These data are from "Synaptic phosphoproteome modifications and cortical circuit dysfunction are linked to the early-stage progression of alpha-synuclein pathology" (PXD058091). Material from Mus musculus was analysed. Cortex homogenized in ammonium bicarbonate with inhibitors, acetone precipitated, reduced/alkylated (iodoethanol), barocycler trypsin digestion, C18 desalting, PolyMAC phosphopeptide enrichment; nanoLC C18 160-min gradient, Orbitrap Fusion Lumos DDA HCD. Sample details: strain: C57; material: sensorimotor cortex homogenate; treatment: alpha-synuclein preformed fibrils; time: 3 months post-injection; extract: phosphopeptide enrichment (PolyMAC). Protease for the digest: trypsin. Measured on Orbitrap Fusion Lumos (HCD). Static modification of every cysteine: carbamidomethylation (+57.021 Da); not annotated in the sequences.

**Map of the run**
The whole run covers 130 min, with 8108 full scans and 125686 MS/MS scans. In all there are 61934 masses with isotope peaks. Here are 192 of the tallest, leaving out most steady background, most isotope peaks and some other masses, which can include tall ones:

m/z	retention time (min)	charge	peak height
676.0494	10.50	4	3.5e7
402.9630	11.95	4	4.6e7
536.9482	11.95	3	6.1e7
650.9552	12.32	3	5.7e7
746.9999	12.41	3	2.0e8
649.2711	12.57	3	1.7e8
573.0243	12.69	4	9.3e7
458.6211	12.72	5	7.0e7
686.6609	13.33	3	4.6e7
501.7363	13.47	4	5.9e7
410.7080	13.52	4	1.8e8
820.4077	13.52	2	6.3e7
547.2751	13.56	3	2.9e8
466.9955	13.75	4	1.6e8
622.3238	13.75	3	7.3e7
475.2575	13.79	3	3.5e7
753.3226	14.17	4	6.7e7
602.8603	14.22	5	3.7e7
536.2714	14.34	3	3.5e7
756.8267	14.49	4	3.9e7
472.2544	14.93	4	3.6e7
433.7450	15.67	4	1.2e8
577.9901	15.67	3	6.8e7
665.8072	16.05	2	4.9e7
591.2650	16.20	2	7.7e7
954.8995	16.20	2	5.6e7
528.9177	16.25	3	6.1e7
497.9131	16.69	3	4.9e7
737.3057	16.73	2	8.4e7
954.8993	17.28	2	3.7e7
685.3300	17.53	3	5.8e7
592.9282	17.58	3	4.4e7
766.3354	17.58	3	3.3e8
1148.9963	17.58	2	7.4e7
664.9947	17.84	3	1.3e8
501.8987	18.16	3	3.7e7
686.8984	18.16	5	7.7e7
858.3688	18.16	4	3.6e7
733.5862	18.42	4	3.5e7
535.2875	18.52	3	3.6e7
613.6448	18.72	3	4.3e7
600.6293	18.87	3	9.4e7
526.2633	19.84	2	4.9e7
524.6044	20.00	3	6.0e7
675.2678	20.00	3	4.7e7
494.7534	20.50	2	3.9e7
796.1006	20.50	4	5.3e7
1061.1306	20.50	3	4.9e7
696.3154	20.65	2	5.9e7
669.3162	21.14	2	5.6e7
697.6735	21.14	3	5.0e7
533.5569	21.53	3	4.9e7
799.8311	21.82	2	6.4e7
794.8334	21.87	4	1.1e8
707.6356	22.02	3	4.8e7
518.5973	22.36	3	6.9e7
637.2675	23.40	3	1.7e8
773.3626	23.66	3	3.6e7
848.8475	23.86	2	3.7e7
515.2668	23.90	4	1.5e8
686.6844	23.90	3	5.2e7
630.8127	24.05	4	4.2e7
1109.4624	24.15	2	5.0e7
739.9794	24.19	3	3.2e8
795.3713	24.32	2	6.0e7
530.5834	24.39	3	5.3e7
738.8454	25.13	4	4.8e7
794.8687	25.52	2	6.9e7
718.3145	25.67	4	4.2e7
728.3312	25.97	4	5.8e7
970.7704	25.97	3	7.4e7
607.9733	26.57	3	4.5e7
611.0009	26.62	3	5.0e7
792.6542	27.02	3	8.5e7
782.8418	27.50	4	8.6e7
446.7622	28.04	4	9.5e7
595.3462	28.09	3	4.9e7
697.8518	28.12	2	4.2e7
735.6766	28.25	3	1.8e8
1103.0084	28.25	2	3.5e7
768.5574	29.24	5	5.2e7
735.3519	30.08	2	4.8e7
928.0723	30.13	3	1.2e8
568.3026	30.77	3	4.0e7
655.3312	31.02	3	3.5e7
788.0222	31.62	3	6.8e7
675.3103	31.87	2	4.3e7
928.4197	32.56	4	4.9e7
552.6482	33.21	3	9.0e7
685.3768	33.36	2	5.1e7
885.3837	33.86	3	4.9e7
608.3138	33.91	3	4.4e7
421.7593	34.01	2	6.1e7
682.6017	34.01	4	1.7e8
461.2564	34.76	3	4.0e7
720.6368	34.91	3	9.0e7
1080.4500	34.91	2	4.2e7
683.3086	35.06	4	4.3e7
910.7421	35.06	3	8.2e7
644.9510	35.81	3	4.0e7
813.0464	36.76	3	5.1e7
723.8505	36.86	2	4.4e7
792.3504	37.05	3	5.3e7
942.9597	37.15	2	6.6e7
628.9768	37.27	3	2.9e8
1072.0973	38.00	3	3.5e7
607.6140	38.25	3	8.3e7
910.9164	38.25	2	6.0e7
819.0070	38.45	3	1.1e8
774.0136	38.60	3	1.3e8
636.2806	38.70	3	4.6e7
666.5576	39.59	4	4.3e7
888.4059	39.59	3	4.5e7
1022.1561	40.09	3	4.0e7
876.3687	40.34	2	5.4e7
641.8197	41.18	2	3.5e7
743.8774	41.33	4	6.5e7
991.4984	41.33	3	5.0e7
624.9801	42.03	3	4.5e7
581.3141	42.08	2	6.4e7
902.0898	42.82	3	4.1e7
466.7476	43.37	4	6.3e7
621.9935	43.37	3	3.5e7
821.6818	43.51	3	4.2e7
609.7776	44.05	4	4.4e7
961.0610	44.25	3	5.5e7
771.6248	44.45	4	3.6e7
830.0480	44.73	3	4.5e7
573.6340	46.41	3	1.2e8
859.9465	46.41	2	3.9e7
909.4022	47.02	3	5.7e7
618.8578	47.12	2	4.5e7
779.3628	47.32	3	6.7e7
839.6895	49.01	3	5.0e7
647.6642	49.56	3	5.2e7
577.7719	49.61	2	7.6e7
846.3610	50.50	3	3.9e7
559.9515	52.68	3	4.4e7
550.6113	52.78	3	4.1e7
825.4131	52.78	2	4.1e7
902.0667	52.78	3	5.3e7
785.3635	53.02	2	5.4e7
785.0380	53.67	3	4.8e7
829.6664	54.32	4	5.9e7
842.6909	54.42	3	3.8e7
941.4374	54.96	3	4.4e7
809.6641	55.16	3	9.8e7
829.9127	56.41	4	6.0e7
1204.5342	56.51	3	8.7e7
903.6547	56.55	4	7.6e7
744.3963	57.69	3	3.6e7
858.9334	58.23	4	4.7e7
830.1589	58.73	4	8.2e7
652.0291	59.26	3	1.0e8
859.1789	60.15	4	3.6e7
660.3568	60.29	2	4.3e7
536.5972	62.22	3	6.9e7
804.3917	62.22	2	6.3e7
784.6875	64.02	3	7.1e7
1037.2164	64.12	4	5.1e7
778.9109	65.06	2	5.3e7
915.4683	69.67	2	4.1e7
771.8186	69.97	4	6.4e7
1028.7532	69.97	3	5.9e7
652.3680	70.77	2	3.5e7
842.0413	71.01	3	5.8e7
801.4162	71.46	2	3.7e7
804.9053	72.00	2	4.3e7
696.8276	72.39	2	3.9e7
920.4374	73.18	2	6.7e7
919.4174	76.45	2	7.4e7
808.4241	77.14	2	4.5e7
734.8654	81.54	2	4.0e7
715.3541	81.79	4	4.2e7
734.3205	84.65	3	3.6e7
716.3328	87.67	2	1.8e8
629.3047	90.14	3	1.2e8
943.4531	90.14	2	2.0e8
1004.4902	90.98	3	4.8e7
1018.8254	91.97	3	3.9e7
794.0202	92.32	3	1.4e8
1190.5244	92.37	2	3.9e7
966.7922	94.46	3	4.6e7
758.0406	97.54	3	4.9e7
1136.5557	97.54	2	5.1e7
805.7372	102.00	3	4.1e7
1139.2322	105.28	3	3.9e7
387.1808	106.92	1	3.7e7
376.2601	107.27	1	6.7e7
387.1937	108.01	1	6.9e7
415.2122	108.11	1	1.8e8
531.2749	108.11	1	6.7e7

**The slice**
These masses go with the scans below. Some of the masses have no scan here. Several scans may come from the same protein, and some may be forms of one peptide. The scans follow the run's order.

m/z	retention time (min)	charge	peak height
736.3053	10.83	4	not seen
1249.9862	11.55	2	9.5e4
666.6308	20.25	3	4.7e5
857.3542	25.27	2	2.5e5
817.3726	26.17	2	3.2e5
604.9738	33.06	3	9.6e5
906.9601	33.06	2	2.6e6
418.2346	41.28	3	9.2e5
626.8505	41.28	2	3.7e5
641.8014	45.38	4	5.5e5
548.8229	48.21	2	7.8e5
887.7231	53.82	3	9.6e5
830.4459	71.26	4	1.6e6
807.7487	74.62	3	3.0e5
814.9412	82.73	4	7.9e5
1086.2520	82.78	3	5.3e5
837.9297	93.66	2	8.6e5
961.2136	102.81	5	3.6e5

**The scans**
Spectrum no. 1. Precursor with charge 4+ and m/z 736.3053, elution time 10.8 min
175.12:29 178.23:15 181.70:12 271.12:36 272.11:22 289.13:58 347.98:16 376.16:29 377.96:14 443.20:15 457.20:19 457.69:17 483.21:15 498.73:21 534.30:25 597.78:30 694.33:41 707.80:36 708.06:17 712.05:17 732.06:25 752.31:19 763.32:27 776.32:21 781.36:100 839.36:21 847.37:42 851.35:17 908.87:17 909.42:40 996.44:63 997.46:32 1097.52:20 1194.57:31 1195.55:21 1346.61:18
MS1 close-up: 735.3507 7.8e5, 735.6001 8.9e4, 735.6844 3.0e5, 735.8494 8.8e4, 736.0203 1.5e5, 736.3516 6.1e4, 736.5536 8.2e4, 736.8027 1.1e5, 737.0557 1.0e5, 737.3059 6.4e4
Possible sequences:
- CKSPTSDHVNGHCTS[+79.9663]PTSQSCSSGKR (90%)
- CKSPTSDHVNGHCT[+79.9663]SPTSQSCSSGKR (10%)
The peaks do not settle the modification site.
Source protein: Syntaxin-binding protein 5-like (Stxbp5l, Q5DQR4)
Peak assignments for the leading candidate: y1+ at 175.12, b2-H2O+ at 271.12, b2-NH3+ at 272.11, b2+ at 289.13, b3+ at 376.16, b8++ at 457.20, y9++ at 498.73, y5+ at 534.30, y11++ at 597.78, y6+ at 694.33, p-NH3++++ at 732.06, b7+ at 776.32, y7+ at 781.36, y16++ at 908.87, y8+ at 909.42, y9+ at 996.44, y10+ at 1097.52, y11+ at 1194.57

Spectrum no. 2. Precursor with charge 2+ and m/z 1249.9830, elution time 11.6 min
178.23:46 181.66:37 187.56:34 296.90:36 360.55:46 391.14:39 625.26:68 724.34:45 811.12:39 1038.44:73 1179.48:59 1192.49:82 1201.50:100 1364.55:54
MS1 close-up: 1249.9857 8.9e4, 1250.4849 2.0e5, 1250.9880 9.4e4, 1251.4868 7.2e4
Possible sequences:
- SPTSDHVNGHCTS[+79.9663]PTSQSCSSGK via the M+1 peak (35%)
- SPTSDHVN[+0.9840]GHCT[+79.9663]SPTSQSCSSGK (20%)
Source protein: Syntaxin-binding protein 5-like (Stxbp5l, Q5DQR4), if the peptide is right
Peak assignments for the leading candidate: b6+ at 625.26, b7+ at 724.34, y10+ at 1038.44, b11+ at 1192.49

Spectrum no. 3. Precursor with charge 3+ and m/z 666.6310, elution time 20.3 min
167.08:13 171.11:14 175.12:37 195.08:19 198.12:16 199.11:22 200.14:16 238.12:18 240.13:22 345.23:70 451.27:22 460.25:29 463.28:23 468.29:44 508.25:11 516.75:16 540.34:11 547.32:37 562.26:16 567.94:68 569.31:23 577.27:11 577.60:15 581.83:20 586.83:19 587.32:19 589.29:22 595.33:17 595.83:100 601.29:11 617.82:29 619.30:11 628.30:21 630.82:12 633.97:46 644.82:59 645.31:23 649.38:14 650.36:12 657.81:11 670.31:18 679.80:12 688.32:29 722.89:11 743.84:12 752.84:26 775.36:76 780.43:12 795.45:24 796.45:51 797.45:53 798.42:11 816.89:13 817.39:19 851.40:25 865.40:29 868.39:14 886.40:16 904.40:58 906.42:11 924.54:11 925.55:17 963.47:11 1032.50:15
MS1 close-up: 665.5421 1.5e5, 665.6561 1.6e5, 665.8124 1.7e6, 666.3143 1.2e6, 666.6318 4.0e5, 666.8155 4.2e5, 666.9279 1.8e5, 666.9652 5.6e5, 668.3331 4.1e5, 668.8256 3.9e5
Possible sequences: unknown

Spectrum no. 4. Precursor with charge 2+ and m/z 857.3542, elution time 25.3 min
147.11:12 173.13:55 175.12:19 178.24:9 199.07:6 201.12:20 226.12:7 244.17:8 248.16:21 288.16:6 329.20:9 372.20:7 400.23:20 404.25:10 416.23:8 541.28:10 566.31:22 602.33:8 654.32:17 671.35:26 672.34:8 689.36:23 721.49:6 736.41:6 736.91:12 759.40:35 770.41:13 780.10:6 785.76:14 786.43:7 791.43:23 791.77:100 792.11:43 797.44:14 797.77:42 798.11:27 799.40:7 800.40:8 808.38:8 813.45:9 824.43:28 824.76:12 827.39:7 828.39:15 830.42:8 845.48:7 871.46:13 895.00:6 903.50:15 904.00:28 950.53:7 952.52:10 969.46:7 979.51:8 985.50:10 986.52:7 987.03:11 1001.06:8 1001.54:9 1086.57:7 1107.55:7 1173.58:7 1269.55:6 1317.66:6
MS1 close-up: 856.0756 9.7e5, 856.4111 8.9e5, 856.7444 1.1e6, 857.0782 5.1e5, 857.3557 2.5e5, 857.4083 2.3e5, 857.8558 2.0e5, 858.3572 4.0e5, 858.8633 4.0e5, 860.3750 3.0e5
Possible sequences:
- SLSGS[+79.9663]TNTVSS[+79.9663]EGVTK (30%)
- SLSGST[+79.9663]NTVSS[+79.9663]EGVTK (15%)
- SLSGSTNT[+79.9663]VSS[+79.9663]EGVTK (15%)
- SLSGS[+79.9663]TNTVS[+79.9663]SEGVTK (10%)
The peaks do not settle the modification site.
Source protein: Syntaxin-binding protein 5-like (Stxbp5l, Q5DQR4), if the peptide is right
Peak assignments for the leading candidate: y1+ at 147.11, a2+ at 173.13, b2+ at 201.12, y2+ at 248.16, b3+ at 288.16, y4+ at 404.25, y6-H3PO4+ at 602.33, y7-H3PO4+ at 689.36

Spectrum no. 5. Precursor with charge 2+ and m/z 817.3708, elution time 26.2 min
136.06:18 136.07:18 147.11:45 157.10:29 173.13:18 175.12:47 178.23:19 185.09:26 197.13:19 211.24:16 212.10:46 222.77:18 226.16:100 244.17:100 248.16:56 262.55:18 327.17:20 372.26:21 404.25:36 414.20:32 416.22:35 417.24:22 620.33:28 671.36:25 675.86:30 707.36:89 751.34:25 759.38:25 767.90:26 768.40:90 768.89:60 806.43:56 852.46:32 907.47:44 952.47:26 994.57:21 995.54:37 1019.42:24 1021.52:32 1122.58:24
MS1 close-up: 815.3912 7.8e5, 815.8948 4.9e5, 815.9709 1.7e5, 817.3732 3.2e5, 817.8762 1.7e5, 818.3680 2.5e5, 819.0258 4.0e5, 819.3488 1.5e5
Possible sequences:
- S[+79.9663]LSGSTNTVSSEGVTK (50%)
- SLS[+79.9663]GSTNTVSSEGVTK (40%)
- SLSGS[+79.9663]TNTVSSEGVTK (10%)
The peaks do not settle the modification site.
Source protein: Syntaxin-binding protein 5-like (Stxbp5l, Q5DQR4)
Peak assignments for the leading candidate: y1+ at 147.11, y2+ at 248.16, b4-H3PO4+ at 327.17, y4+ at 404.25, b5-H3PO4+ at 414.20, y6+ at 620.33, y7+ at 707.36, y8+ at 806.43, y9+ at 907.47, y10+ at 1021.52

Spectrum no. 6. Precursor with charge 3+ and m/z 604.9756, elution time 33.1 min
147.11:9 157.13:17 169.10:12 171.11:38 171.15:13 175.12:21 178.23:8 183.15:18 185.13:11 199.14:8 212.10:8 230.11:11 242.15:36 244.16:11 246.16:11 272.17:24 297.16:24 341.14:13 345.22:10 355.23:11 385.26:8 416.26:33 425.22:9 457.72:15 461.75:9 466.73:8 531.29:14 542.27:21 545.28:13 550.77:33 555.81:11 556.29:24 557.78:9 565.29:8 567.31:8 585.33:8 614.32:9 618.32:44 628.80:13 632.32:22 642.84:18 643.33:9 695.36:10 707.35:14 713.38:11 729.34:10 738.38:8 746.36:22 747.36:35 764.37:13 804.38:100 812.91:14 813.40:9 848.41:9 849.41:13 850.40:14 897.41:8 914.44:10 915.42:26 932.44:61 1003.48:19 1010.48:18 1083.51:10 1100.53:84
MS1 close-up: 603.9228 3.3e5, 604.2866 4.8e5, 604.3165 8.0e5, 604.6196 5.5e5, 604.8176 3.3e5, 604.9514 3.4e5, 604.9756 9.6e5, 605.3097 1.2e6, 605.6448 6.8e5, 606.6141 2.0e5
Possible sequences:
- AVAIETQPAQGESDAVAR (99%)
Source protein: Microtubule-associated protein 6 (Map6, Q7TSJ2)
Peak assignments: int(AI-CO) at 157.13, int(PA) at 169.10, b2+ at 171.11, y1+ at 175.12, int(AI) at 185.13, int(TQ-H2O) at 212.10, int(TQ) at 230.11, b3+ at 242.15, y2+ at 246.16, int(QPA) at 297.16, y3+ at 345.22, b4+ at 355.23, y4+ at 416.26, y9-H2O++ at 457.72, y9++ at 466.73, y5+ at 531.29, y11++ at 550.77, b6-H2O+ at 567.31, b6+ at 585.33, y6+ at 618.32, b7-H2O+ at 695.36, b7+ at 713.38, y7-H2O+ at 729.34, y7+ at 747.36, y8+ at 804.38, y16-H2O++ at 812.91, y16-NH3++ at 813.40, y9-H2O+ at 914.44, y9-NH3+ at 915.42, y9+ at 932.44, y10+ at 1003.48, y11-NH3+ at 1083.51, y11+ at 1100.53

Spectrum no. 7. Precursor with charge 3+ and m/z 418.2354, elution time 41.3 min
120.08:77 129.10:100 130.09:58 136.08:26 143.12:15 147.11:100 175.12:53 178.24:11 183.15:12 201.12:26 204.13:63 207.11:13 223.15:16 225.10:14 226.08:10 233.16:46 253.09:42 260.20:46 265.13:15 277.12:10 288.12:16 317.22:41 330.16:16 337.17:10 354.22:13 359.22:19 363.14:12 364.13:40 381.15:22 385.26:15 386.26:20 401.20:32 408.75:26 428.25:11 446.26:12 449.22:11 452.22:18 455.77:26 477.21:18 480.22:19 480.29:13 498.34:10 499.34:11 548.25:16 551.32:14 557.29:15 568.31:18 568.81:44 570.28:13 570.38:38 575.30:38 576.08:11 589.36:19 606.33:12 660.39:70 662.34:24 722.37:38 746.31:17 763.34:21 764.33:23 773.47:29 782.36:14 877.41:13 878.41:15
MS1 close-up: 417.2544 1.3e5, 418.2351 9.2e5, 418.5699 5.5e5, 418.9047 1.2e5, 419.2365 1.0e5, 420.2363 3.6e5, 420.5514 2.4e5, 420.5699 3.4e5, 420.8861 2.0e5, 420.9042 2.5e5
Possible sequences:
- VQDHIASELLK (99%)
Source protein: Microtubule-associated protein 6 (Map6, Q7TSJ2)
Peak assignments: y1-H2O+ at 129.10, y1-NH3+ at 130.09, y1+ at 147.11, y2+ at 260.20, int(ASE) at 288.12, int(SEL) at 330.16, int(QDH) at 381.15, int(IASE) at 401.20, a4+ at 452.22, y8++ at 455.77, b4+ at 480.22, y10-H2O++ at 568.31, y10-NH3++ at 568.81, y5+ at 589.36, y6+ at 660.39, y7+ at 773.47

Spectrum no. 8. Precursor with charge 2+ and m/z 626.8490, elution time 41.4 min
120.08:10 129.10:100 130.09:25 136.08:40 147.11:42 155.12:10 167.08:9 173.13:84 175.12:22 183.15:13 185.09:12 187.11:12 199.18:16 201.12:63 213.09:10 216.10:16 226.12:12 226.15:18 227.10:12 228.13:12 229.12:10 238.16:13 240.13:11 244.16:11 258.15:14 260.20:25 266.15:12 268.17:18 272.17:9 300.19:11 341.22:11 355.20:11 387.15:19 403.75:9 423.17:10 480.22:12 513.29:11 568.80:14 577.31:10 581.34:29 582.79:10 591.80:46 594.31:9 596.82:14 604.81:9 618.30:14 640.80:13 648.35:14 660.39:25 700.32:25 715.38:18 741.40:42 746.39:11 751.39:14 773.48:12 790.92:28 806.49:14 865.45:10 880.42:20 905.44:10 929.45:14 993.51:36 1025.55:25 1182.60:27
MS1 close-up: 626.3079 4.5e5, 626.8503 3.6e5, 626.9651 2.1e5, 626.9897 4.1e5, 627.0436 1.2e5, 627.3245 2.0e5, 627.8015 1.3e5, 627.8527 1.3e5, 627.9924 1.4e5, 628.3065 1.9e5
The same neutral mass as scan 7, in a different charge state and at about the same time. Recurring here: scan 7's b4+, y1+, y2+, y6+ and y7+.
Possible sequences:
- VQDHIASELLK (99%)
Source protein: Microtubule-associated protein 6 (Map6, Q7TSJ2)
Peak assignments: y1-H2O+ at 129.10, y1-NH3+ at 130.09, y1+ at 147.11, b2+ at 228.13, y2+ at 260.20, b4+ at 480.22, y9++ at 513.29, y10-NH3++ at 568.80, y10++ at 577.31, y6+ at 660.39, y7+ at 773.48, b8+ at 880.42, b9+ at 993.51, y9+ at 1025.55

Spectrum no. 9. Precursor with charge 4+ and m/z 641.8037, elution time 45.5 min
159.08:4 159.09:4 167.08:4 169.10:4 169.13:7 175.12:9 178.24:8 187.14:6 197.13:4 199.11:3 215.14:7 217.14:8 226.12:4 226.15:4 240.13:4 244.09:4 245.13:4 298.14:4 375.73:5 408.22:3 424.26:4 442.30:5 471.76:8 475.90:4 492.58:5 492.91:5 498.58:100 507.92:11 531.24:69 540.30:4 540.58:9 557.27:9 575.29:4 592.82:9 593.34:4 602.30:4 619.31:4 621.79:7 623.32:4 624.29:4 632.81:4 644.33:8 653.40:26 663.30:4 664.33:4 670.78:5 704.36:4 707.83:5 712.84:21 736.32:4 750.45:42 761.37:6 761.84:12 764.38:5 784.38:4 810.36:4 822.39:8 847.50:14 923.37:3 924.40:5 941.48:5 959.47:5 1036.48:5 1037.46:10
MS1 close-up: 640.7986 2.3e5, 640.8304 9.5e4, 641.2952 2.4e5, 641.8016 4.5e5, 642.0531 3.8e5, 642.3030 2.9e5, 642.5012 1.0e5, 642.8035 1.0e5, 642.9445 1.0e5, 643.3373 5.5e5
Possible sequences:
- TGIRTDS[+79.9663]REDEIS[+79.9663]PPPPNPVVK (85%)
- TGIRT[+79.9663]DSREDEIS[+79.9663]PPPPNPVVK (5%)
The peaks do not settle the modification site.
Source protein: cAMP-dependent protein kinase type I-alpha regulatory subunit (Prkar1a, Q9DBC7)
Peak assignments for the leading candidate: b2+ at 159.08, y7++ at 375.73, int(PNPV) at 408.22, y8++ at 424.26, y4+ at 442.30, b10-H3PO4++ at 557.27, b11-H3PO4++ at 621.79, b6+ at 644.33, y6+ at 653.40, b11++ at 670.78, y7+ at 750.45, b13-H3PO4++ at 761.84, b14-H3PO4++ at 810.36, y8+ at 847.50

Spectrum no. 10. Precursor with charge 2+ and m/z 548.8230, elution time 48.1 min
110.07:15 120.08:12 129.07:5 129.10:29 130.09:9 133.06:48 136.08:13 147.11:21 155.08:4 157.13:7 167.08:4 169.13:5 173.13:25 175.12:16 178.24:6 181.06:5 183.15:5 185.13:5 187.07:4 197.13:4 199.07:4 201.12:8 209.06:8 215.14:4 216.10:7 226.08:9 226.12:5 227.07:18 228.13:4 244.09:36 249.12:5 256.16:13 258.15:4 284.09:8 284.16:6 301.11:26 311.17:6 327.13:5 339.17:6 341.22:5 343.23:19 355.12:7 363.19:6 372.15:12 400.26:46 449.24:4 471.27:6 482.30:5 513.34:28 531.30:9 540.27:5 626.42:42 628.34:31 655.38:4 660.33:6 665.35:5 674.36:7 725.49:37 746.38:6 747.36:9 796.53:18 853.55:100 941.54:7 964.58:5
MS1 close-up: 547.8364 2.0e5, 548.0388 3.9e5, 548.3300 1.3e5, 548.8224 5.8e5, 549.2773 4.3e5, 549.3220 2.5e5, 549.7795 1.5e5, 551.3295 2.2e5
Possible sequences:
- DQGAVLLGPVK (99%)
Source protein: Microtubule-associated protein 6 (Map6, Q7TSJ2)
Peak assignments: int(GA) at 129.07, y1-H2O+ at 129.10, y1-NH3+ at 130.09, y1+ at 147.11, int(GP) at 155.08, int(PV-CO) at 169.13, int(PV) at 197.13, a2+ at 216.10, b2-H2O+ at 226.08, b2-NH3+ at 227.07, int(GAV) at 228.13, b2+ at 244.09, b3-NH3+ at 284.09, b3+ at 301.11, int(GAVL) at 341.22, y3+ at 343.23, b4-NH3+ at 355.12, b4+ at 372.15, y4+ at 400.26, y5+ at 513.34, y6+ at 626.42, y7+ at 725.49, y8+ at 796.53, y9+ at 853.55, y10-NH3+ at 964.58

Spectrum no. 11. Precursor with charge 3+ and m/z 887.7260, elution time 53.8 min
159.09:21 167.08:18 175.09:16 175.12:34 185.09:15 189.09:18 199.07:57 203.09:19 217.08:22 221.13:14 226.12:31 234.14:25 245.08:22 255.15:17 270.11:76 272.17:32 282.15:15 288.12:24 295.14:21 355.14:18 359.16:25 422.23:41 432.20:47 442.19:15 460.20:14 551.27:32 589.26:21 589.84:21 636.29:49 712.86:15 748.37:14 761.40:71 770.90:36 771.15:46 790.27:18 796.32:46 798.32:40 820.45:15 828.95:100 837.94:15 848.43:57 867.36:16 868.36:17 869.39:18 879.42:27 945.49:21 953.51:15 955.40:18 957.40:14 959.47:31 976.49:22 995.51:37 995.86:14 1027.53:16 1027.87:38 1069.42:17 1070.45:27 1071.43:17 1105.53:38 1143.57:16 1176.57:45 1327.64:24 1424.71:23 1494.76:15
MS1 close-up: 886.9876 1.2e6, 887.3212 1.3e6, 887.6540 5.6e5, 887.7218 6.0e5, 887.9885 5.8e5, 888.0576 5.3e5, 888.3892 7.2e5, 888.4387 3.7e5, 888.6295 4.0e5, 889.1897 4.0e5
Possible sequences:
- DTAATFQSVDGS[+79.9663]PQAEQSPLESTSK (75%)
- DTAATFQS[+79.9663]VDGSPQAEQSPLESTSK (25%)
The peaks do not settle the modification site.
Source protein: Zinc finger C3HC-type protein 1 (Zc3hc1, Q80YV2)
Peak assignments for the leading candidate: y3-H2O++ at 159.09, a2+ at 189.09, b2-H2O+ at 199.07, b2+ at 217.08, y2+ at 234.14, b3-H2O+ at 270.11, b3+ at 288.12, b4+ at 359.16, y4+ at 422.23, b5-H2O+ at 442.19, b5+ at 460.20, y5+ at 551.27, b6-H2O+ at 589.26, y7+ at 761.40, y8+ at 848.43, y18-NH3++ at 955.40, y9-NH3+ at 959.47, y9+ at 976.49, y10+ at 1105.53, y11+ at 1176.57

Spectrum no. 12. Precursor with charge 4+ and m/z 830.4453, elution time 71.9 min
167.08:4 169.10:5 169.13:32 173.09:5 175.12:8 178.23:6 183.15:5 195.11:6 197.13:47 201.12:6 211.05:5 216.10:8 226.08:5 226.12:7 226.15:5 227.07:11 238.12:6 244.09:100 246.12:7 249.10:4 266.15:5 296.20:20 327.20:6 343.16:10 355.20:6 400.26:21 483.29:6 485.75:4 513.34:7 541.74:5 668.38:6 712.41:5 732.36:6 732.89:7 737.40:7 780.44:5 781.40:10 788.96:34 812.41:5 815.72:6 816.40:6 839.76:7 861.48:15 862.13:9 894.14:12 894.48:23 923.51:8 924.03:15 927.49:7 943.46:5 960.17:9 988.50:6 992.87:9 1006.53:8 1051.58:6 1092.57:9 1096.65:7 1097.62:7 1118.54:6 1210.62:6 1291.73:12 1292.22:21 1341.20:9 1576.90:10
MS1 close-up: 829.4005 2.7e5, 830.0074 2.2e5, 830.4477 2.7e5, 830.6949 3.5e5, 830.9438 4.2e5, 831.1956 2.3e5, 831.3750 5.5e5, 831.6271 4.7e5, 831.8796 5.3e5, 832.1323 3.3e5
Possible sequences:
- DQVPVVPGSLKGQS[+79.9663]PTAPGPTKDQGAVLLGPVK via the M+1 peak (70%)
- DQVPVVPGS[+79.9663]LKGQSPTAPGPTKDQGAVLLGPVK via the M+1 peak (15%)
The peaks do not settle the modification site.
Source protein: Microtubule-associated protein 6 (Map6, Q7TSJ2)
Peak assignments for the leading candidate: a2+ at 216.10, b2-H2O+ at 226.08, int(APG) at 226.12, b2-NH3+ at 227.07, b2+ at 244.09, int(VPV) at 296.20, int(PTK) at 327.20, b3+ at 343.16, int(PGSL) at 355.20, y4+ at 400.26, int(PGSLK) at 483.29, y5+ at 513.34, y16-NH3++ at 780.44, y16++ at 788.96, y27+++ at 894.14, y27+++ iso1 at 894.48, y19++ at 923.51, y29+++ at 960.17, y11+ at 1096.65, y27-H3PO4++ at 1291.73, y27-H3PO4++ iso1 at 1292.22, y16+ at 1576.90

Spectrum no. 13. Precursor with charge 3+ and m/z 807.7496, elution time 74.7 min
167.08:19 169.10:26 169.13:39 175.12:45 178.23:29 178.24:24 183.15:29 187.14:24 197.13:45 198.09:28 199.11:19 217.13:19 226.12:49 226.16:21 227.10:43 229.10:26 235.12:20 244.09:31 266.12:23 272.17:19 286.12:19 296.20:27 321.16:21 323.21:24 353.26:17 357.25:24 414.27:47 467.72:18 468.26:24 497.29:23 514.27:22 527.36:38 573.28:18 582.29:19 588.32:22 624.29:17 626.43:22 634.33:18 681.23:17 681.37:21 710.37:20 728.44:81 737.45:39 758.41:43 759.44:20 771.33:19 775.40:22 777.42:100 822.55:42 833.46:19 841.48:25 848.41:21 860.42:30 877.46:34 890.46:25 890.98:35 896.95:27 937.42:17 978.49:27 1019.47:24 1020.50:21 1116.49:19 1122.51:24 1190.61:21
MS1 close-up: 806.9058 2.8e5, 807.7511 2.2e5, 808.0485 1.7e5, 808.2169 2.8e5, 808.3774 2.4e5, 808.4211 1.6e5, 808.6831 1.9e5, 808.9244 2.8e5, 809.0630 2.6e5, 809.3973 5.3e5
Possible sequences:
- DQGPMLPEPPKNQS[+79.9663]PVVLGPIK (90%)
Source protein: Microtubule-associated protein 6 (Map6, Q7TSJ2)
Peak assignments: b2+ at 244.09, int(GPM) at 286.12, int(PVV) at 296.20, int(PPK) at 323.21, y3+ at 357.25, y4+ at 414.27, int(PKNQ) at 468.26, y5+ at 527.36, b6-H2O+ at 624.29, y6+ at 626.43, y14-H3PO4++ at 728.44, y14++ at 777.42, y8+ at 822.55, y16-H3PO4++ at 841.48, y16++ at 890.46

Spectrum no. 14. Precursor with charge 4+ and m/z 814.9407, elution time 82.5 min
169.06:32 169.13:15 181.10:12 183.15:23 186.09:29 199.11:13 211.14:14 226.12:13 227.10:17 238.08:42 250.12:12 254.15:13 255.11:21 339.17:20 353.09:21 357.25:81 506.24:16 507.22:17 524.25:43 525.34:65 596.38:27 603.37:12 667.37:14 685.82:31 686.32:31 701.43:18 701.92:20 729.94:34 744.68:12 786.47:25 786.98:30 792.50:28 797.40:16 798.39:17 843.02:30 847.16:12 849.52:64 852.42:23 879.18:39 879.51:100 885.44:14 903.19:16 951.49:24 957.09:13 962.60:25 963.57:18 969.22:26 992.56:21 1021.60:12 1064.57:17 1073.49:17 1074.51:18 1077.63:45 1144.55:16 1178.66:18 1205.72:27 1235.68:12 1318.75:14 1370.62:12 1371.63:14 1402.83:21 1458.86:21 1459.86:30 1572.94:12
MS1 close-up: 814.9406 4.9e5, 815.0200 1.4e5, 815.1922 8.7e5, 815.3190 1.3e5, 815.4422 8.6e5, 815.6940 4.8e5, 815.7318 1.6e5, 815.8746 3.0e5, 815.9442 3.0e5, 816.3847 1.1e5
Possible sequences:
- GQS[+79.9663]PTAPGPTKDQGAVLLGPVKDLGPVAPAPIK (85%)
Source protein: Microtubule-associated protein 6 (Map6, Q7TSJ2)
Peak assignments: b2-NH3+ at 169.06, int(PT-H2O) at 181.10, int(PI-CO) at 183.15, b2+ at 186.09, int(PT) at 199.11, int(PI) at 211.14, int(APG) at 226.12, int(GPV) at 254.15, b3-H3PO4+ at 255.11, b3+ at 353.09, y3+ at 357.25, b6-H3PO4+ at 524.25, y5+ at 525.34, y6+ at 596.38, y12++ at 603.37, y14++ at 701.43, y14++ iso1 at 701.92, y15++ at 729.94, y16++ at 786.47, y16++ iso1 at 786.98, y8+ at 792.50, y17++ at 843.02, y9+ at 849.52, y27+++ at 879.18, y27+++ iso1 at 879.51, y10+ at 962.60, y11+ at 1077.63, y12+ at 1205.72, y15+ at 1458.86, y15+ iso1 at 1459.86

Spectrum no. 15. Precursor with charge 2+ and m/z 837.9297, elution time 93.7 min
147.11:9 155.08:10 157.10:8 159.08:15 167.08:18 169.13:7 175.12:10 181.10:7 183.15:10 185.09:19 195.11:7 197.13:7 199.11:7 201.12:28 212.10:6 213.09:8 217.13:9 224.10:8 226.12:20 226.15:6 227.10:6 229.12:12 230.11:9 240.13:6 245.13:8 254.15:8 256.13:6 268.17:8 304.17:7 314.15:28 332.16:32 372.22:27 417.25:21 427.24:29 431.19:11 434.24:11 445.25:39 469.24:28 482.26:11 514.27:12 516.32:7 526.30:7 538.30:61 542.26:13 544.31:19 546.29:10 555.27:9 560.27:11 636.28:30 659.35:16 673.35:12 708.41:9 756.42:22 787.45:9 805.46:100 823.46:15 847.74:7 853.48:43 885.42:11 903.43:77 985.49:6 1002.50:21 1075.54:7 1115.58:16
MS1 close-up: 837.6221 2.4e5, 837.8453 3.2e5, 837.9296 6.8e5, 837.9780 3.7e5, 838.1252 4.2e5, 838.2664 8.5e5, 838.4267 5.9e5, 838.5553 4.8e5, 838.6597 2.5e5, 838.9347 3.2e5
Possible sequences:
- DLPSFLVPGLPS[+79.9663]PQK (99%)
Source protein: Capping protein-inhibiting regulator of actin dynamics (Cracd, Q5PR69)
Peak assignments: y1+ at 147.11, int(PG) at 155.08, int(PS-CO) at 157.10, int(PS-H2O) at 167.08, int(VP-CO) at 169.13, int(PS) at 185.09, int(VP) at 197.13, a2+ at 201.12, int(PQ) at 226.12, b2+ at 229.12, int(VPG) at 254.15, int(PGL) at 268.17, int(PSF-H2O) at 314.15, int(PSF) at 332.16, y3+ at 372.22, int(LPSF) at 445.25, y5-H3PO4+ at 538.30, b5-H2O+ at 542.26, int(PSFLV) at 544.31, b5+ at 560.27, y5+ at 636.28, b6+ at 673.35, y7-H3PO4+ at 708.41, y8-H3PO4+ at 805.46, y8-H2O+ at 885.42, y8+ at 903.43, y9-NH3+ at 985.49, y9+ at 1002.50, y10+ at 1115.58

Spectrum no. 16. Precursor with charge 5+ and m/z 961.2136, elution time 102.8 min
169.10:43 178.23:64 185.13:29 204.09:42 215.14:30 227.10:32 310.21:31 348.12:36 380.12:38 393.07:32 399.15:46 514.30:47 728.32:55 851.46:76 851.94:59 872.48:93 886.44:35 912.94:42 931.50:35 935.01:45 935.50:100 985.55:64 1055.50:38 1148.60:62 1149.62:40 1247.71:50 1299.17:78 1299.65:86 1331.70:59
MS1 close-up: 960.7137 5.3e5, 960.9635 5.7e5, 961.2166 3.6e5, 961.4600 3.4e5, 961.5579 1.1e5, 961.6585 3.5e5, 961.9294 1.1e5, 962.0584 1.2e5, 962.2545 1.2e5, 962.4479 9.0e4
Possible sequences: no reliable match

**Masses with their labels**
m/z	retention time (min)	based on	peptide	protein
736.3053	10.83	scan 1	CKSPTSDHVNGHCTS[+79.9663]PTSQSCSSGKR (site uncertain)	Stxbp5l
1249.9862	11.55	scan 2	SPTSDHVNGHCTS[+79.9663]PTSQSCSSGK via the M+1 peak (only a guess)	Stxbp5l, if the peptide is right
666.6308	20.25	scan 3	unknown	-
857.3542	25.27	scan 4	SLSGS[+79.9663]TNTVSS[+79.9663]EGVTK (only a guess)	Stxbp5l, if the peptide is right
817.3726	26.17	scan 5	S[+79.9663]LSGSTNTVSSEGVTK (site uncertain)	Stxbp5l
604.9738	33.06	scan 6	AVAIETQPAQGESDAVAR	Map6
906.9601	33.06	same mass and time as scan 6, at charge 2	AVAIETQPAQGESDAVAR	Map6
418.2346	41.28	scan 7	VQDHIASELLK	Map6
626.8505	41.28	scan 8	VQDHIASELLK	Map6
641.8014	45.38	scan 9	TGIRTDS[+79.9663]REDEIS[+79.9663]PPPPNPVVK (site uncertain)	Prkar1a
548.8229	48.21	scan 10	DQGAVLLGPVK	Map6
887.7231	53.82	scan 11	DTAATFQSVDGS[+79.9663]PQAEQSPLESTSK (site uncertain)	Zc3hc1
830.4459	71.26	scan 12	DQVPVVPGSLKGQS[+79.9663]PTAPGPTKDQGAVLLGPVK via the M+1 peak (site uncertain)	Map6
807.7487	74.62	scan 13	DQGPMLPEPPKNQS[+79.9663]PVVLGPIK	Map6
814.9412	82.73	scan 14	GQS[+79.9663]PTAPGPTKDQGAVLLGPVKDLGPVAPAPIK	Map6
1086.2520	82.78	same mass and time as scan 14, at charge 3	GQS[+79.9663]PTAPGPTKDQGAVLLGPVKDLGPVAPAPIK	Map6
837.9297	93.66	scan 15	DLPSFLVPGLPS[+79.9663]PQK	Cracd
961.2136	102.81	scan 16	unknown	-

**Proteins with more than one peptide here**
- Scans 1 and 5: 2 peptides of Syntaxin-binding protein 5-like (Stxbp5l, Q5DQR4). These scans cover residues 588-603 and 743-768 of its 1185 residues. Scans 2 and 4 may belong here too.
- Scans 6, 7, 8, 10, 12, 13 and 14: 6 peptides of Microtubule-associated protein 6 (Map6, Q7TSJ2). These scans cover residues 60-77, 619-673 and 819-840 of its 906 residues.